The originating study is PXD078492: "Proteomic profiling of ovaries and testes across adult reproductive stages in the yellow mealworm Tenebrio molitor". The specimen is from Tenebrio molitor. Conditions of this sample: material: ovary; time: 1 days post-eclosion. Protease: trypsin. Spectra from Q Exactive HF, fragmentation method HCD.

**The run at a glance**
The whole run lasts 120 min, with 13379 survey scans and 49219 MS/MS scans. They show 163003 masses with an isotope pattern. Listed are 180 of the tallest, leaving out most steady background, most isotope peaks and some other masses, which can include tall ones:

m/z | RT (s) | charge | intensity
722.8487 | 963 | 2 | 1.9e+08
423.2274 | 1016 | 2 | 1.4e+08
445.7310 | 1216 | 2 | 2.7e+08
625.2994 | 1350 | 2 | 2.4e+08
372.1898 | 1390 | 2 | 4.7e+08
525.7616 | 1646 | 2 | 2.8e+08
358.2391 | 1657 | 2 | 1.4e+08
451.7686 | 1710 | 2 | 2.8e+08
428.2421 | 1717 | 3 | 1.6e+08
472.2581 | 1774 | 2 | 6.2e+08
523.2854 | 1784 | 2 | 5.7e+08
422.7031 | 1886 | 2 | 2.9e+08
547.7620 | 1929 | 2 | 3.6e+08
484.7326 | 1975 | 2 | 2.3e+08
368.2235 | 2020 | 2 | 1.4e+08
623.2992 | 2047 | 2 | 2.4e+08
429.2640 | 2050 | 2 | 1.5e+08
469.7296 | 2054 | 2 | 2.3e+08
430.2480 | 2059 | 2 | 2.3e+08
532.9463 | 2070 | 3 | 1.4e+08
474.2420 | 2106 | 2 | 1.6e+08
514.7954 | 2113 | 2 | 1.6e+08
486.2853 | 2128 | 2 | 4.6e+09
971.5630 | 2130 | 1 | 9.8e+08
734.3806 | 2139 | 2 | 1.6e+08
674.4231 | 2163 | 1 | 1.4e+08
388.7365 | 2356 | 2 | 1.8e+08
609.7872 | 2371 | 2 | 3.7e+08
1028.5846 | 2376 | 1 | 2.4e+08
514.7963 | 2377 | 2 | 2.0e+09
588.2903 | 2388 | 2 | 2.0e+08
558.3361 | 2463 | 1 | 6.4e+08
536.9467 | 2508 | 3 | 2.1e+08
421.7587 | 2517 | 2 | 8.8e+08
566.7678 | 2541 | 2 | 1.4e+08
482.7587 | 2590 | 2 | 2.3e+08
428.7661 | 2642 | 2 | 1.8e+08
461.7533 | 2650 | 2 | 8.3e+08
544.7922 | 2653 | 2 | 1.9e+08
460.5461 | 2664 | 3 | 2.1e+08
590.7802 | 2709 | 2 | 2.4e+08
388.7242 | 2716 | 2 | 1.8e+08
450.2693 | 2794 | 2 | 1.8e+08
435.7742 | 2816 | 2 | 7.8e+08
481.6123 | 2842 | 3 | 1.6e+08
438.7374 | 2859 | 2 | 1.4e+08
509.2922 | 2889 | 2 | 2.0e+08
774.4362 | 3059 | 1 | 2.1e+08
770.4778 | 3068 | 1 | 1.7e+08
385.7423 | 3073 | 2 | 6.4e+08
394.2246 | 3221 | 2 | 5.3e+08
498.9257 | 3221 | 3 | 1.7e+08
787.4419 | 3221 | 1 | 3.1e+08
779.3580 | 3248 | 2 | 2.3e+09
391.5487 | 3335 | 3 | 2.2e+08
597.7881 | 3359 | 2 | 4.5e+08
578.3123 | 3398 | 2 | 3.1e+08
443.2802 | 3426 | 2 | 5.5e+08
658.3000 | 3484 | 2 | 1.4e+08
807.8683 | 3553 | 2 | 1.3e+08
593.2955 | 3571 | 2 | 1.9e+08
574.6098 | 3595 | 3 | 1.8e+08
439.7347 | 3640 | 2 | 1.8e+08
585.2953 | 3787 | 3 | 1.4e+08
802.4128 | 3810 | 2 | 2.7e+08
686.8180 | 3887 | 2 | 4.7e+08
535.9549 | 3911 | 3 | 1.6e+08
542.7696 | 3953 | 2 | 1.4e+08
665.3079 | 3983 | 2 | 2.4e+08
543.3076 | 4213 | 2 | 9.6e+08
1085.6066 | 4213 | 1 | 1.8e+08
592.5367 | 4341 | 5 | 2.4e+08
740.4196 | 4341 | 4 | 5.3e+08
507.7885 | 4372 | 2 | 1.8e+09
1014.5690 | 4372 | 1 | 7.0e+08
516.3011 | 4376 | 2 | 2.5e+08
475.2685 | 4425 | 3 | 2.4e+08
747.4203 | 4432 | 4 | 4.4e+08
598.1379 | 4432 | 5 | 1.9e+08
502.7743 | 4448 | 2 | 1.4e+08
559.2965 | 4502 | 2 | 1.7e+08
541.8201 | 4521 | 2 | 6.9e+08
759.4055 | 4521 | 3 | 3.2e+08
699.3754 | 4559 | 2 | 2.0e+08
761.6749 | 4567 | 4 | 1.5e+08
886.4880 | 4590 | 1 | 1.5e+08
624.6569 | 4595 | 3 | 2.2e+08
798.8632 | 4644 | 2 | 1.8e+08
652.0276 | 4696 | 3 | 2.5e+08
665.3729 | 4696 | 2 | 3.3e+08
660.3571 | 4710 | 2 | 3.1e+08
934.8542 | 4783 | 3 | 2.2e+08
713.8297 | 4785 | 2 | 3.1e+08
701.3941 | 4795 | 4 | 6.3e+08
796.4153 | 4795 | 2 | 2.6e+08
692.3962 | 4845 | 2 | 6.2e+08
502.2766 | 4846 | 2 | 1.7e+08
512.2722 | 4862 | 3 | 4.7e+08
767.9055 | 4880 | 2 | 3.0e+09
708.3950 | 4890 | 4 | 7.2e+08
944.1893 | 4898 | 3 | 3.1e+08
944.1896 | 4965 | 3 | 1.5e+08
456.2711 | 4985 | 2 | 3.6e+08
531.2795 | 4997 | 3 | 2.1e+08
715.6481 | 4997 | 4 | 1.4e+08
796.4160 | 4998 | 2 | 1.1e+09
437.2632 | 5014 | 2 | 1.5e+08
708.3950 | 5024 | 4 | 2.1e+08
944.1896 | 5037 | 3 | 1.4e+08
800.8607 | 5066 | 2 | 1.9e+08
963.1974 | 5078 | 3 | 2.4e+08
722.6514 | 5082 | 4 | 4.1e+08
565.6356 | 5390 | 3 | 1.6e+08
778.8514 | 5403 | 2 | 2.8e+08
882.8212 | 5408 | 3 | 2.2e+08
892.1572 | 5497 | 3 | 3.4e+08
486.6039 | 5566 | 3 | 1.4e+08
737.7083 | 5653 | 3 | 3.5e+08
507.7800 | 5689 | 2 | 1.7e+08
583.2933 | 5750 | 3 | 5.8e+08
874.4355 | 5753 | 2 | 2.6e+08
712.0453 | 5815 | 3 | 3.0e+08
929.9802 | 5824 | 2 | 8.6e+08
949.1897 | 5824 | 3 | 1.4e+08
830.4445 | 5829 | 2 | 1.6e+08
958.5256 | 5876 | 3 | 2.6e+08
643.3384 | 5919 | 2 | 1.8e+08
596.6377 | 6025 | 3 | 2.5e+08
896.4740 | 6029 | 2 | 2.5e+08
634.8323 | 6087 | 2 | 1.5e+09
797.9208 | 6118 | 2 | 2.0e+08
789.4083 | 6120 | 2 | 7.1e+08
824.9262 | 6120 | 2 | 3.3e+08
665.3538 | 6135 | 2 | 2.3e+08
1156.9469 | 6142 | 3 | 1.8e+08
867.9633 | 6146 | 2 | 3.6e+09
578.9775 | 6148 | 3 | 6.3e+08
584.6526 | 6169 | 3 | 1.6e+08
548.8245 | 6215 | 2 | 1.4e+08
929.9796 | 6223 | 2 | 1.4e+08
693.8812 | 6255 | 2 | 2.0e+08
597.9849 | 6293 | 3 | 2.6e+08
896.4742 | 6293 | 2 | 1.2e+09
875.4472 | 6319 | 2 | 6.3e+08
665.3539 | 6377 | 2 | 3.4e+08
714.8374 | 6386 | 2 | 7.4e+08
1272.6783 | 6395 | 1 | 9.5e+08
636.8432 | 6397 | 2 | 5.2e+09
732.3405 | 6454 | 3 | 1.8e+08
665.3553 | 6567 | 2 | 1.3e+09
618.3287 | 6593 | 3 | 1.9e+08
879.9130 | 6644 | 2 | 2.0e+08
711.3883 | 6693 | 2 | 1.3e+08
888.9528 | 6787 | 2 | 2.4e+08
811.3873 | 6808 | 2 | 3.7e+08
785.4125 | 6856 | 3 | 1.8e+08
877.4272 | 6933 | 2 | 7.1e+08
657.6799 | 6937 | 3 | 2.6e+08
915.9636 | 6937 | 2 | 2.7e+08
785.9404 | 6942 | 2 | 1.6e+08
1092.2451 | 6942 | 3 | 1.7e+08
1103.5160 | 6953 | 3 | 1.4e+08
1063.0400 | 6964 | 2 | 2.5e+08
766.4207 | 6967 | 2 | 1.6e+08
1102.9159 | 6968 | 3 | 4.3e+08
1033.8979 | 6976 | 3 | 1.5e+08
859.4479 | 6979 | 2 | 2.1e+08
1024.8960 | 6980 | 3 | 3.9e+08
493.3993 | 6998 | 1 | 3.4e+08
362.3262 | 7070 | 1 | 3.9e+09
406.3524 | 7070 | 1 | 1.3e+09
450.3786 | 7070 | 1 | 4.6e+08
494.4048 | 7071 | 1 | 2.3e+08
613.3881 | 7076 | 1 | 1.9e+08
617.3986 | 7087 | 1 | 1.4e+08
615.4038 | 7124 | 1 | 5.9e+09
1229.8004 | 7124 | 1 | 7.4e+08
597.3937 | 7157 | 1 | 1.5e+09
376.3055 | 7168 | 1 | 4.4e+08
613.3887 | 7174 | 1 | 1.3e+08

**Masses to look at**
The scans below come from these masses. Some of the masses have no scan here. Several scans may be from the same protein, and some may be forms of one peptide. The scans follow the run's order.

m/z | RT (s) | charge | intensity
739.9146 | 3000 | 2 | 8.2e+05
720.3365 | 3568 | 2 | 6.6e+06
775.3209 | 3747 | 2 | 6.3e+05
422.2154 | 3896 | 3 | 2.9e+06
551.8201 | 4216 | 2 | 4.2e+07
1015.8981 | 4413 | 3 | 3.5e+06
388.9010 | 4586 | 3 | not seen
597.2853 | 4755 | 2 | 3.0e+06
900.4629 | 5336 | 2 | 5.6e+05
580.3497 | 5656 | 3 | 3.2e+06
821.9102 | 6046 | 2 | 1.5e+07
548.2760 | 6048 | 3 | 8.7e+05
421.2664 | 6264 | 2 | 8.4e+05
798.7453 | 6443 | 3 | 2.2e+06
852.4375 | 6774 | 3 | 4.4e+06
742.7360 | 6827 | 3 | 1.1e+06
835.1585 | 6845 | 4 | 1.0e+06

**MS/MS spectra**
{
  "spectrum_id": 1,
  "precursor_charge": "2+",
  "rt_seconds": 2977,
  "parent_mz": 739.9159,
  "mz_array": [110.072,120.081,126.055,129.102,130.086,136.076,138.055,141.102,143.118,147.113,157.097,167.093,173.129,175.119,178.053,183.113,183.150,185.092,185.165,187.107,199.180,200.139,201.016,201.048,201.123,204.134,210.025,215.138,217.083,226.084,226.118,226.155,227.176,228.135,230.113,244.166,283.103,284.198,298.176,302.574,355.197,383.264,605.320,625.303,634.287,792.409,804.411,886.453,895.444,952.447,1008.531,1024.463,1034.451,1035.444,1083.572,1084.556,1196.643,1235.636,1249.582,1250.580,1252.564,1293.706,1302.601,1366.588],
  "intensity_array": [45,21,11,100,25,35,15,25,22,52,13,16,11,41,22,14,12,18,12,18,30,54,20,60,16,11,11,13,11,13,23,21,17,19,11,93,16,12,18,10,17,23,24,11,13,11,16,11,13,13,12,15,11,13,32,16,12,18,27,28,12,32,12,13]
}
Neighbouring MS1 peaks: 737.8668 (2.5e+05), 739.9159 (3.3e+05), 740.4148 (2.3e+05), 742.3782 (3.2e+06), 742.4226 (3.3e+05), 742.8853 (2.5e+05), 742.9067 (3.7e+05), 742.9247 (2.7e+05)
What each peak is: 147.113 y(1) +K, 244.166 y(2) +P, 1083.572 y(10), 1196.643 y(11) +L, 1293.706 y(12) +P, 129.102 y(1)-H2O, 130.086 y(1)-NH3, 226.155 y(2)-H2O, 355.197 y(3)-H2O
Matches:
1) (cam)-KPLPDNVSVVEPK (0.30)
2) K(cam)PLPDNVSVVEPK (0.05)

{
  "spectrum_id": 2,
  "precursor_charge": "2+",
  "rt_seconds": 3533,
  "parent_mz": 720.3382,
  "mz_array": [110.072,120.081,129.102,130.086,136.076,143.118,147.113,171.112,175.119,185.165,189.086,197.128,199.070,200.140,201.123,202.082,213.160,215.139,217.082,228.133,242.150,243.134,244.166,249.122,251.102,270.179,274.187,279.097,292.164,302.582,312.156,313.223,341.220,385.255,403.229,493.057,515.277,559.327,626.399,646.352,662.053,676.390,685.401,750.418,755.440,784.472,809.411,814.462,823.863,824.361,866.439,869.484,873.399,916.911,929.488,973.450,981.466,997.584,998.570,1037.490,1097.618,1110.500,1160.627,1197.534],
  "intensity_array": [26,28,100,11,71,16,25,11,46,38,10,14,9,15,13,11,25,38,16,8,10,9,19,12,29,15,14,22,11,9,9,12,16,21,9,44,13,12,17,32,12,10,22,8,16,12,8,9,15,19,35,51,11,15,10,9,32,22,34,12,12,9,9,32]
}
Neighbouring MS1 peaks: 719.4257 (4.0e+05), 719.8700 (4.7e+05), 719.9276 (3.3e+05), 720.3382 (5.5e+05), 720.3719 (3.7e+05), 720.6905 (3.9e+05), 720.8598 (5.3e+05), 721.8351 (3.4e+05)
What each peak is: 175.119 y(1) +R, 274.187 y(2) +V, 403.229 y(3) +E, 559.327 y(5) +GV, 646.352 y(6) +S, 809.411 y(7) +Y, 866.439 y(8) +G, 981.466 y(9) +D, 1110.500 y(10) +E, 1197.534 y(11) +S, 243.134 b(2) +EL, 312.156 b(3)-H2O, 215.139 a(2), 136.076 Imm-Y
Matches:
1) ELSEDGYSGVEVR (0.99)
Likely also present: VGLAVDVVGQAGKPK (2+), giving 147.113 y(1), 244.166 y(2), 270.179 b(3), 341.220 b(4), 685.401 y(7), 784.472 y(8)

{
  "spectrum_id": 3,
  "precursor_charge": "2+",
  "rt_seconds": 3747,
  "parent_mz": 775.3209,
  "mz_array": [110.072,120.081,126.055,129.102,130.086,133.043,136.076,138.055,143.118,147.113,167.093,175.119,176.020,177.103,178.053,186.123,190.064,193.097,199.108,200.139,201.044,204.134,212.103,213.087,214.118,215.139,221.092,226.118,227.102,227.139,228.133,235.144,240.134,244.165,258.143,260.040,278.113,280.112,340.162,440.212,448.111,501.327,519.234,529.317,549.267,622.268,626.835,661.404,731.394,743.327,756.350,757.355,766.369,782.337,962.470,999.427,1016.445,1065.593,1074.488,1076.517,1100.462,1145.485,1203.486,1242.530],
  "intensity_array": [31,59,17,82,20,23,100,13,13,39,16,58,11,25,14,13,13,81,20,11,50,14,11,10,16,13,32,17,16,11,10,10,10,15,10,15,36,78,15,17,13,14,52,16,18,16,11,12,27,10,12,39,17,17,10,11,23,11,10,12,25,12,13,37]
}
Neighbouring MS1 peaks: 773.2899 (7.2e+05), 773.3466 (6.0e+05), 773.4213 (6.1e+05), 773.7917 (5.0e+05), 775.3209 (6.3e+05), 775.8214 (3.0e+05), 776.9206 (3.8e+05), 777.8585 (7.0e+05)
What each peak is: 147.113 y(1) +K, 782.337 y(7), 1016.445 y(9) +SF, 1145.485 y(10) +E, 1242.530 y(11) +P, 129.102 y(1)-H2O, 130.086 y(1)-NH3, 200.139 y(2)-H2O, 999.427 y(9)-NH3, 133.043 a(1), 280.112 a(2), 120.081 Imm-F
Matches:
1) C(cam)FPESFSC(cam)ETSAK (0.80)

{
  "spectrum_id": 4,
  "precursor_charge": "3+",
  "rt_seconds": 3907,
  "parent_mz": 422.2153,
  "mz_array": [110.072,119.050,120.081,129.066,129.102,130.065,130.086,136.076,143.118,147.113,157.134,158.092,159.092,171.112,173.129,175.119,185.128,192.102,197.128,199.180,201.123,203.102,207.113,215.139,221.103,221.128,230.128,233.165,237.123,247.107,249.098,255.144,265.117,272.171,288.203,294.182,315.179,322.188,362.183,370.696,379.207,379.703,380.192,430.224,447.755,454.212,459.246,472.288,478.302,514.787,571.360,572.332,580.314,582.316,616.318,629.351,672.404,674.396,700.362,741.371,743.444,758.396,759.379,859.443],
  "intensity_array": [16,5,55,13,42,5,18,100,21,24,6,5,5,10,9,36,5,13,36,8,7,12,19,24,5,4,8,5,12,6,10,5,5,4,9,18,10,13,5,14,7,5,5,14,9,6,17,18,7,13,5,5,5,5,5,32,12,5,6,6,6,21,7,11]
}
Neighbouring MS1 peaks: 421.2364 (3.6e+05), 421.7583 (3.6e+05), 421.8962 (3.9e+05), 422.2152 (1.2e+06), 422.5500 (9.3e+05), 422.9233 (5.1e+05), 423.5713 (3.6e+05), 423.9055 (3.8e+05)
What each peak is: 175.119 y(1) +R, 322.188 y(2) +F, 459.246 y(3) +H, 230.128 y(3)++, 572.332 y(4) +L, 629.351 y(5) +G, 315.179 y(5)++, 758.396 y(6) +E, 379.703 y(6)++, 859.443 y(7) +T, 430.224 y(7)++, 158.092 y(1)-NH3, 741.371 y(6)-NH3, 370.696 y(6)-H2O++, 215.139 a(2), 143.118 internal GL-CO, 171.112 internal GL, 237.123 internal YT-CO, 247.107 internal YT-H2O, 265.117 internal YT, 110.072 Imm-H, 120.081 Imm-F, 136.076 Imm-Y
Matches:
1) EIYTEGLHFR (0.99)

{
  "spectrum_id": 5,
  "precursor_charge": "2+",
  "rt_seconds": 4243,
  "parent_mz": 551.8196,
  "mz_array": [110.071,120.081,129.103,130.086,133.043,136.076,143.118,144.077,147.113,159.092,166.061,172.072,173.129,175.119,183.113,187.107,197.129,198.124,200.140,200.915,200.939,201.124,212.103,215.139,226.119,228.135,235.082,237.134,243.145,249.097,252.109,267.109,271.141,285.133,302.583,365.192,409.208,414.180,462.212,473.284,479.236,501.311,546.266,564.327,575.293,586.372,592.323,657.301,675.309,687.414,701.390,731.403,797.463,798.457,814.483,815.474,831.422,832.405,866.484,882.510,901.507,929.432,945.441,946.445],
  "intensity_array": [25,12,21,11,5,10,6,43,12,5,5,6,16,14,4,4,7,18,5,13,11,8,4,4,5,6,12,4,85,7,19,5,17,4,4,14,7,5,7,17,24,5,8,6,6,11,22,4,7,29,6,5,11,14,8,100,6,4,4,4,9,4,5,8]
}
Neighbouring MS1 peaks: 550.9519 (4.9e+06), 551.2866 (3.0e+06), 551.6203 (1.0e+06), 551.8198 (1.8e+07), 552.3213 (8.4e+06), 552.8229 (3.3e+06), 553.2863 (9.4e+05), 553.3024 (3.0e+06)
What each peak is: 175.119 y(1) +R, 473.284 y(4) +NAI, 701.390 y(6) +VE, 814.483 y(7) +L, 901.507 y(8) +S, 201.124 b(2) +SI, 797.463 y(7)-NH3, 183.113 b(2)-H2O, 173.129 a(2)
Matches:
1) SISLVENAIR selected as M+1 (0.70)

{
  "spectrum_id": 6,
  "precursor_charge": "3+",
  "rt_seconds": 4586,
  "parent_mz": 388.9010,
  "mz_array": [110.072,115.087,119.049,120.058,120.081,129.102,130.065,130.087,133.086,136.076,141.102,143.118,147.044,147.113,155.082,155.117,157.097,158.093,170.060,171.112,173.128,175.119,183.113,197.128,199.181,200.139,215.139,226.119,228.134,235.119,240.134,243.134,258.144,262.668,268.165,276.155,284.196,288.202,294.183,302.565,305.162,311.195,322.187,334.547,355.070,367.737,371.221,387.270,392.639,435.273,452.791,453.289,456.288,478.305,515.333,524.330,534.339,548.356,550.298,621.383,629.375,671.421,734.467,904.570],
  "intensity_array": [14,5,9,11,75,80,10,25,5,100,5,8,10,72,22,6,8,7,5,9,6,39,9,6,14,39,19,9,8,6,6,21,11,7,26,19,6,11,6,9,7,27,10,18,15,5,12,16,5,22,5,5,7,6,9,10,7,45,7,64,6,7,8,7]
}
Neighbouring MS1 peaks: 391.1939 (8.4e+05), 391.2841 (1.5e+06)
What each peak is: 175.119 y(1) +R, 288.202 y(2) +L, 387.270 y(3) +V, 524.330 y(4) +H, 262.668 y(4)++, 621.383 y(5) +P, 311.195 y(5)++, 734.467 y(6) +L, 367.737 y(6)++, 904.570 y(8) +GL, 452.791 y(8)++, 334.547 y(9)+++ +P, 158.093 y(1)-NH3, 268.165 internal PGL, 284.196 internal GLL, 478.305 internal PGLLP, 110.072 Imm-H, 136.076 Imm-Y, 453.289 y(8)++ isotope
Matches:
1) YPGLLPHVLR (0.99)

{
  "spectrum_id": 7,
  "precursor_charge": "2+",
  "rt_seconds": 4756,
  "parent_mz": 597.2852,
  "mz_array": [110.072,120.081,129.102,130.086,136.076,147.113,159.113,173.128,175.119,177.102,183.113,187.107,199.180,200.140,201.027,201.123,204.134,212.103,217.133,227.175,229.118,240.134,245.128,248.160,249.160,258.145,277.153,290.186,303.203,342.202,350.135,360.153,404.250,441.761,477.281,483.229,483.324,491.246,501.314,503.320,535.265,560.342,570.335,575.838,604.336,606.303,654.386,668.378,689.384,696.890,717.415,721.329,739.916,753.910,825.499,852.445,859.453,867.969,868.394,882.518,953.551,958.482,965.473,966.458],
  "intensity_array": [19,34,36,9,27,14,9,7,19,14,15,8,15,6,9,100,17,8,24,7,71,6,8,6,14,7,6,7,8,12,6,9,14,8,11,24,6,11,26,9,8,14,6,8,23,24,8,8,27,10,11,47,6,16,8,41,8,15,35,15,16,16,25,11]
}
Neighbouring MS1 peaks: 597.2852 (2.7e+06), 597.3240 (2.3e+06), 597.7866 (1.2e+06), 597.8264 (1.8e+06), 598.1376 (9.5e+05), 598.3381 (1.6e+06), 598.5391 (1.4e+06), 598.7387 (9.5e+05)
What each peak is: 175.119 y(1) +R, 535.265 y(4) +C(cam)LS, 606.303 y(5) +A, 721.329 y(6) +D, 868.394 y(7) +F, 483.229 y(8)++ +P, 229.118 b(2) +ID, 201.123 a(2), 360.153 internal DPF, 120.081 Imm-F
Matches:
1) IDPFDAC(cam)LSR (0.99)
Likely also present: RVVISRPTGPSGQGNLDISVAGPNIPTKR (5+), giving 501.314 y(4), 825.499 y(7), 882.518 y(8), 953.551 y(9)

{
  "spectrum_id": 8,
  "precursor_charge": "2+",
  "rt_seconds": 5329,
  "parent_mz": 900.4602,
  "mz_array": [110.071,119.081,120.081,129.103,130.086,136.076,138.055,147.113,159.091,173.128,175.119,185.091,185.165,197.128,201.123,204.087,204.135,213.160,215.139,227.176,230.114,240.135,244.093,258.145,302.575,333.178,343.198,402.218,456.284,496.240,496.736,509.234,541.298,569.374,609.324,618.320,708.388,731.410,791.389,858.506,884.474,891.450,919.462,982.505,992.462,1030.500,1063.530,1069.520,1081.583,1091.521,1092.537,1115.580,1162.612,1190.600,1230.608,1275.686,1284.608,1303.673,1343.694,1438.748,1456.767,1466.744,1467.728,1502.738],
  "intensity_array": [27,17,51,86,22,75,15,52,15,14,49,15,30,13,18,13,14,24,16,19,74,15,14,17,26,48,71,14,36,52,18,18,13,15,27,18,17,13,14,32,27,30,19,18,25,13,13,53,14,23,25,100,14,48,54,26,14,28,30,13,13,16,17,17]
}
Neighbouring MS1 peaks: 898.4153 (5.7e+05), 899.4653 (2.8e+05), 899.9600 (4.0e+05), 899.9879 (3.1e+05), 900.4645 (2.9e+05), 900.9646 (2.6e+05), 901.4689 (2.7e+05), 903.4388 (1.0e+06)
What each peak is: 147.113 y(1) +K, 333.178 y(3) +GE, 496.240 y(4) +Y, 609.324 y(5) +L, 708.388 y(6) +V, 791.389 b(6), 992.462 b(8) +NS, 496.736 b(8)++, 1091.521 b(9) +V, 1190.600 b(10) +V, 1303.673 b(11) +L, 1466.744 b(12) +Y, 129.103 y(1)-H2O, 130.086 y(1)-NH3, 258.145 y(2)-H2O, 1063.530 a(9), 1275.686 a(11), 1438.748 a(12), 891.450 precursor-NH3++, 120.081 Imm-F, 136.076 Imm-Y
Matches:
1) RFNFPENSVVLYGEK selected as M+1 (0.99)

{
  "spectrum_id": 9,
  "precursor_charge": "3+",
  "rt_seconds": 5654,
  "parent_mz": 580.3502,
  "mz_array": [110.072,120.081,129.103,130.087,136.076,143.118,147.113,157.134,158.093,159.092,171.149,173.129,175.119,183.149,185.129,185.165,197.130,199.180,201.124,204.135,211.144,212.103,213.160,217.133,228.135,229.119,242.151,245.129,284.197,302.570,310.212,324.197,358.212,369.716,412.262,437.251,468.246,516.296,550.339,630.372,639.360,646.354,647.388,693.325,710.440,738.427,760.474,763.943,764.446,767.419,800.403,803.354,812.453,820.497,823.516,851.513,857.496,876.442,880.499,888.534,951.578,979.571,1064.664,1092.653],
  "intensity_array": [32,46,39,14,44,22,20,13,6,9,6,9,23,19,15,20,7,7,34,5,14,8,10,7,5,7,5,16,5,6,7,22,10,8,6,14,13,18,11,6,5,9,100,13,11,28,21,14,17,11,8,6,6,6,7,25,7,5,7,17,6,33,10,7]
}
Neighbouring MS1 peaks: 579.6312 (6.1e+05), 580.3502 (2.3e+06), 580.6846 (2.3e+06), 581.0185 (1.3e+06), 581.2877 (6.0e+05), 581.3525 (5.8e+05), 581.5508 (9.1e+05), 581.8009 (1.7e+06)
What each peak is: 175.119 y(1) +R, 437.251 y(3) +VY, 550.339 y(4) +I, 647.388 y(5) +P, 324.197 y(5)++, 760.474 y(6) +L, 888.534 y(7) +Q, 763.943 y(13)++, 213.160 b(2) +VL, 738.427 b(7), 369.716 b(7)++, 851.513 b(8) +L, 979.571 b(9) +Q, 1092.653 b(10) +L, 158.093 y(1)-NH3, 185.165 a(2), 823.516 a(8), 951.578 a(9), 1064.664 a(10), 157.134 internal AL-CO, 173.129 internal LS-CO, 183.149 internal LP-CO, 185.129 internal AL, 201.124 internal LS, 211.144 internal LP, 212.103 internal PN, 242.151 internal LQ, 310.212 internal PIV, 136.076 Imm-Y, 764.446 y(13)++ isotope
Matches:
1) VLSRPNALQLPIVYR (0.99)

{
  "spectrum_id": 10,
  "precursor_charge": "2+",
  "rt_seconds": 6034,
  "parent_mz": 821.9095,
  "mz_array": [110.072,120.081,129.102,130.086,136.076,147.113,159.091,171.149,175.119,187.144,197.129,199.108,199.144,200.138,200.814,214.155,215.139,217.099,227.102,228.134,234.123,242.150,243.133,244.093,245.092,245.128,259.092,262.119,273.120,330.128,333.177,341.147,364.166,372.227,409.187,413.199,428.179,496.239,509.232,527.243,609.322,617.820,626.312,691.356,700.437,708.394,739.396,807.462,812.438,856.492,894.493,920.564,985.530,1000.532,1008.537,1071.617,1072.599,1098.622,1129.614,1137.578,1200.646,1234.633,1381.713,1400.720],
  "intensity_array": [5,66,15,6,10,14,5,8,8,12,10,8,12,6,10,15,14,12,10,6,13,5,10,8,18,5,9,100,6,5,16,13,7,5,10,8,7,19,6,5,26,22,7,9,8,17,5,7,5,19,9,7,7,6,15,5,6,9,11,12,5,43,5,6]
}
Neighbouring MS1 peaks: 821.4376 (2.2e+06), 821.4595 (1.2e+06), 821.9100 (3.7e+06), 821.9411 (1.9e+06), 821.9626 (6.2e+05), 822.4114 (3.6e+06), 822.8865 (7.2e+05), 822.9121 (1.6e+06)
What each peak is: 147.113 y(1) +K, 333.177 y(3) +GE, 496.239 y(4) +Y, 609.322 y(5) +L, 708.394 y(6) +V, 807.462 y(7) +V, 894.493 y(8) +S, 1008.537 y(9) +N, 1137.578 y(10) +E, 1234.633 y(11) +P, 617.820 y(11)++, 1381.713 y(12) +F, 691.356 y(12)++, 262.119 b(2) +FN, 409.187 b(3) +F, 129.102 y(1)-H2O, 130.086 y(1)-NH3, 245.092 b(2)-NH3, 234.123 a(2), 171.149 internal VV-CO, 199.108 internal PE-CO, 199.144 internal VV, 227.102 internal PE, 244.093 internal EN, 245.128 internal FP, 341.147 internal PEN, 428.179 internal PENS, 527.243 internal PENSV, 626.312 internal PENSVV, 120.081 Imm-F, 136.076 Imm-Y
Matches:
1) FNFPENSVVLYGEK (0.99)

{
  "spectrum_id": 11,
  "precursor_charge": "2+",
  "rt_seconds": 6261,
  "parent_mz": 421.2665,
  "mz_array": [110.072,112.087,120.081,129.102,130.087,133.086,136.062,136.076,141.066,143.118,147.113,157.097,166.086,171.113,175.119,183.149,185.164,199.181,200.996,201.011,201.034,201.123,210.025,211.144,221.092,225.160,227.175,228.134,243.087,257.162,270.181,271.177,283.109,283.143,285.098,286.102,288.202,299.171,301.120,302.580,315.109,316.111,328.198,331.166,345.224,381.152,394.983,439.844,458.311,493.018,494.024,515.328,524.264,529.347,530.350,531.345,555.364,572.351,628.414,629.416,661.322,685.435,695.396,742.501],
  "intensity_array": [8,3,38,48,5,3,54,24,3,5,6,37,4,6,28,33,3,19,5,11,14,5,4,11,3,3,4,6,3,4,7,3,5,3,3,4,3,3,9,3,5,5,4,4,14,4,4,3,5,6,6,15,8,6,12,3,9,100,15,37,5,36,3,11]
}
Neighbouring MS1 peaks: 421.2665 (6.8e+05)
What each peak is: 175.119 y(1) +R, 345.224 y(3) +AV, 458.311 y(4) +L, 515.328 y(5) +G, 572.351 y(6) +G, 685.435 y(7) +I, 157.097 b(1) +(carb)-L, 270.181 b(2) +I, 257.162 y(2)-NH3, 328.198 y(3)-NH3, 129.102 a(1), 228.134 internal IGG, 299.171 internal GGLA, 112.087 Imm-R-NH3
Matches:
1) (carb)-LIGGLAVR (0.90)

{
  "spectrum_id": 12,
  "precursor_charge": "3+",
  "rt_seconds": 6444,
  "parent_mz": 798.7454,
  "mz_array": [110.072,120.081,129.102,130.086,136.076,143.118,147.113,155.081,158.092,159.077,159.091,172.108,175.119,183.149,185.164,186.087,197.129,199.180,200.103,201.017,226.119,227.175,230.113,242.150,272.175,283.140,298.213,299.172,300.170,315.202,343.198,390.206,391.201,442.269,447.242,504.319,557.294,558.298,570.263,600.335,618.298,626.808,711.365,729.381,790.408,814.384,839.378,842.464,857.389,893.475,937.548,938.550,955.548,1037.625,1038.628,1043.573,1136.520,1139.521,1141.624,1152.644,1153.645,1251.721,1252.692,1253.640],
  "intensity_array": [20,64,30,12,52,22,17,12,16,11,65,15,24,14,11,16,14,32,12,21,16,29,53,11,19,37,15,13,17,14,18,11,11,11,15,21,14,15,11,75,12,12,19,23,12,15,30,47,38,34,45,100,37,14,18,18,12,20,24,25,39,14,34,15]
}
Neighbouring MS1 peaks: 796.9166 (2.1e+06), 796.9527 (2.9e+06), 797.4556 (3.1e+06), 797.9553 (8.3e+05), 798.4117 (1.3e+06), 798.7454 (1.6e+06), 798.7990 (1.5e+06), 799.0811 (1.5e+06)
What each peak is: no assignments
Matches: no confident match

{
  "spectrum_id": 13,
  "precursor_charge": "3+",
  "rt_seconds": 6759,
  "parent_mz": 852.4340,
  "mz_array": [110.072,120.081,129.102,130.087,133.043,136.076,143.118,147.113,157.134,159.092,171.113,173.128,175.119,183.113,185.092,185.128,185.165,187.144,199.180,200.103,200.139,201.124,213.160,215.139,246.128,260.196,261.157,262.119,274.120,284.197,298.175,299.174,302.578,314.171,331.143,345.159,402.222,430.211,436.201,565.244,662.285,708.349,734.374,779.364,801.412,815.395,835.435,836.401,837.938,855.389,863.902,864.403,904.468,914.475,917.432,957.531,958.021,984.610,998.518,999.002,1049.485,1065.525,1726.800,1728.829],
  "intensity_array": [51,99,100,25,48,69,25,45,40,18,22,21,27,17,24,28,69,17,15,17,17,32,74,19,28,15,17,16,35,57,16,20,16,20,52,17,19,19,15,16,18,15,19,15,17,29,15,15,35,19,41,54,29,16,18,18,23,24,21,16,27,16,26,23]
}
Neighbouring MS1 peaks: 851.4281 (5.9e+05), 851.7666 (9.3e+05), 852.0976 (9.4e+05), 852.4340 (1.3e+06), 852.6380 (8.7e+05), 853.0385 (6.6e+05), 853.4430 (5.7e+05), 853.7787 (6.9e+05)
What each peak is: 147.113 y(1) +K, 261.157 y(2) +N, 917.432 y(7), 1726.800 y(14), 863.902 y(14)++, 213.160 b(2) +IV, 284.197 b(3) +A, 129.102 y(1)-H2O, 130.087 y(1)-NH3, 855.389 y(14)-NH3++, 185.165 a(2), 331.143 internal C(cam)LG, 345.159 internal AIC(cam), 430.211 internal C(cam)LGV, 120.081 Imm-F, 133.043 Imm-C(cam), 136.076 Imm-Y, 864.403 y(14)++ isotope
Matches:
1) IVAIC(cam)LGVPSETFTFSYYDKNK selected as M+3 (0.90)

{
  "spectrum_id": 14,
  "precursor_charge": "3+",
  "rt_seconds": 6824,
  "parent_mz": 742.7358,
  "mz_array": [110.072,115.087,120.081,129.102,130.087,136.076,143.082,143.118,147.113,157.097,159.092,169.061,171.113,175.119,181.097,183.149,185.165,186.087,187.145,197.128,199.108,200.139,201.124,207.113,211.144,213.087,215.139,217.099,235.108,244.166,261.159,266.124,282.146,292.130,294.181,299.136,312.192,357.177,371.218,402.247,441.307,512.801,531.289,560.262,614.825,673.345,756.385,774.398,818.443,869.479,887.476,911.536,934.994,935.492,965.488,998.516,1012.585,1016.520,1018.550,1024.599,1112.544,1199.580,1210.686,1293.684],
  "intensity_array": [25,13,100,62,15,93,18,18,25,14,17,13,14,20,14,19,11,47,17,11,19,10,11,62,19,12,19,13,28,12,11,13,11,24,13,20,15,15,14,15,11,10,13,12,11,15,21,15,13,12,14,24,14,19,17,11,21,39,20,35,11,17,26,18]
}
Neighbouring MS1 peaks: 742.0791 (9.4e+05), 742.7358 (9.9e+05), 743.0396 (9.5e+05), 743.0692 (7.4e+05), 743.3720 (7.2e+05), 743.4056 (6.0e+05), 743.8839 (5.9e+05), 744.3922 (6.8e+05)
What each peak is: 175.119 y(1) +R, 402.247 y(4) +VGA, 531.289 y(5) +E, 371.218 y(7)++ +PL, 911.536 y(9) +GI, 1012.585 y(10) +T, 1210.686 y(12) +PT, 266.124 b(2) +HQ, 560.262 b(4) +FF, 673.345 b(5) +L, 774.398 b(6) +T, 887.476 b(7) +L, 1016.520 b(8) +E, 756.385 b(6)-H2O, 869.479 b(7)-H2O, 998.516 b(8)-H2O, 357.177 internal PTTG, 110.072 Imm-H, 120.081 Imm-F
Matches:
1) HQFFLTLEPTTGIPLEVGAR (0.99)

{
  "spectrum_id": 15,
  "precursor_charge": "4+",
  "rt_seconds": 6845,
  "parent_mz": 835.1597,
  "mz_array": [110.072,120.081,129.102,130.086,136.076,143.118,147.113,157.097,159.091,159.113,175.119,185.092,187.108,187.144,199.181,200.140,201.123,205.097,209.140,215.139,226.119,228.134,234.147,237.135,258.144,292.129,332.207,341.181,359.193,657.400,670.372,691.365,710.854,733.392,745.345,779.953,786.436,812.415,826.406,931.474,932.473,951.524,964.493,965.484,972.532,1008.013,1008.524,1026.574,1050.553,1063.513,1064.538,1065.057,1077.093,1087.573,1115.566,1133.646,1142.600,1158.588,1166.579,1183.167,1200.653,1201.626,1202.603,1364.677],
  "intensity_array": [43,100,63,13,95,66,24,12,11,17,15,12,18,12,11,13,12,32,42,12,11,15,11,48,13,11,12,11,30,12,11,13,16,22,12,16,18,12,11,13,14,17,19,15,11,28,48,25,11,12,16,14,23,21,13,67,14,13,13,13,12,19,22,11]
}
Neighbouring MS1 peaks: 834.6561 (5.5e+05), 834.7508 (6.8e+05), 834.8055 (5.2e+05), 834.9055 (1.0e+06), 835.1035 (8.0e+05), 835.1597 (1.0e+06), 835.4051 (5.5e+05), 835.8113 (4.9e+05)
What each peak is: 147.113 y(1) +K, 359.193 y(3) +PD, 657.400 y(6) +GLK, 786.436 y(7) +E, 972.532 y(9) +SV, 1087.573 y(10) +D, 1200.653 y(11) +L, 812.415 y(14)++ +PYY, 205.097 b(2) +FG, 292.129 b(3) +S, 1063.513 b(29)+++, 129.102 y(1)-H2O, 130.086 y(1)-NH3, 341.181 y(3)-H2O, 110.072 Imm-H, 120.081 Imm-F, 136.076 Imm-Y
Matches:
1) FGSPSFASLPHFYSADPYYLDSVEGLKPDK selected as M+3 (0.90)

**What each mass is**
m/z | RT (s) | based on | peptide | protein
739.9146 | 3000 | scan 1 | (cam)-KPLPDNVSVVEPK (only a guess) | RpS3, if the peptide is right
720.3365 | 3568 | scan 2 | ELSEDGYSGVEVR | RpS3
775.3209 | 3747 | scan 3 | C(cam)FPESFSC(cam)ETSAK (uncertain) | Bleomycin hydrolase (A0A8J6HIQ4), if the peptide is right
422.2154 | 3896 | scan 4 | EIYTEGLHFR | Peptidase A2 domain-containing protein (A0A8J6H533)
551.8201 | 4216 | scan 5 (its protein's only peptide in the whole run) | SISLVENAIR selected as M+1 (uncertain) | Uncharacterized protein (A0A8J6L978), if the peptide is right (rests on one peptide)
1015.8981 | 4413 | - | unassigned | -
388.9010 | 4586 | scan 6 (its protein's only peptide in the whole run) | YPGLLPHVLR | Uncharacterized protein (A0A8J6L978) (rests on one peptide)
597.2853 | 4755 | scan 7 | IDPFDAC(cam)LSR | Bleomycin hydrolase (A0A8J6HIQ4)
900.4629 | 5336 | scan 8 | RFNFPENSVVLYGEK selected as M+1 | RpS3
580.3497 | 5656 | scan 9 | VLSRPNALQLPIVYR | Peptidase A2 domain-containing protein (A0A8J6H533)
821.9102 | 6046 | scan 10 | FNFPENSVVLYGEK | RpS3
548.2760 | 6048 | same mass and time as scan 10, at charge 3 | FNFPENSVVLYGEK | RpS3
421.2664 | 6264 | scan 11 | (carb)-LIGGLAVR | RpS3
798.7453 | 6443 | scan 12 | unassigned | -
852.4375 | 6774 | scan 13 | IVAIC(cam)LGVPSETFTFSYYDKNK selected as M+3 | Bleomycin hydrolase (A0A8J6HIQ4)
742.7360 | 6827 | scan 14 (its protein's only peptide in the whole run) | HQFFLTLEPTTGIPLEVGAR | Fibronectin type III domain-containing protein (A0A8J6HD53) (rests on one peptide)
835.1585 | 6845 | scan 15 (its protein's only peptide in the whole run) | FGSPSFASLPHFYSADPYYLDSVEGLKPDK selected as M+3 | Fibronectin type III domain-containing protein (A0A8J6HD53) (rests on one peptide)

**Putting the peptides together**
- Scans 2, 8, 10 and 11: 4 peptides of 40S ribosomal protein S3 (RpS3, A0A077CUU1). These scans cover residues 28-40, 76-90 and 109-116 of its 242 residues. Scan 1 may belong here too.
- Scans 4 and 9: 2 peptides of Peptidase A2 domain-containing protein (GEV33_010787, A0A8J6H533). These scans cover residues 1670-1679 and 1716-1730 of its 1894 residues.
- Scans 7 and 13: 2 peptides of Bleomycin hydrolase (GEV33_007967, A0A8J6HIQ4). These scans cover residues 33-42 and 218-239 of its 293 residues. Scan 3 may belong here too.
- Scans 14 and 15: 2 peptides of Fibronectin type III domain-containing protein (GEV33_010755, A0A8J6HD53). These scans cover residues 580-609 and 612-631 of its 1645 residues.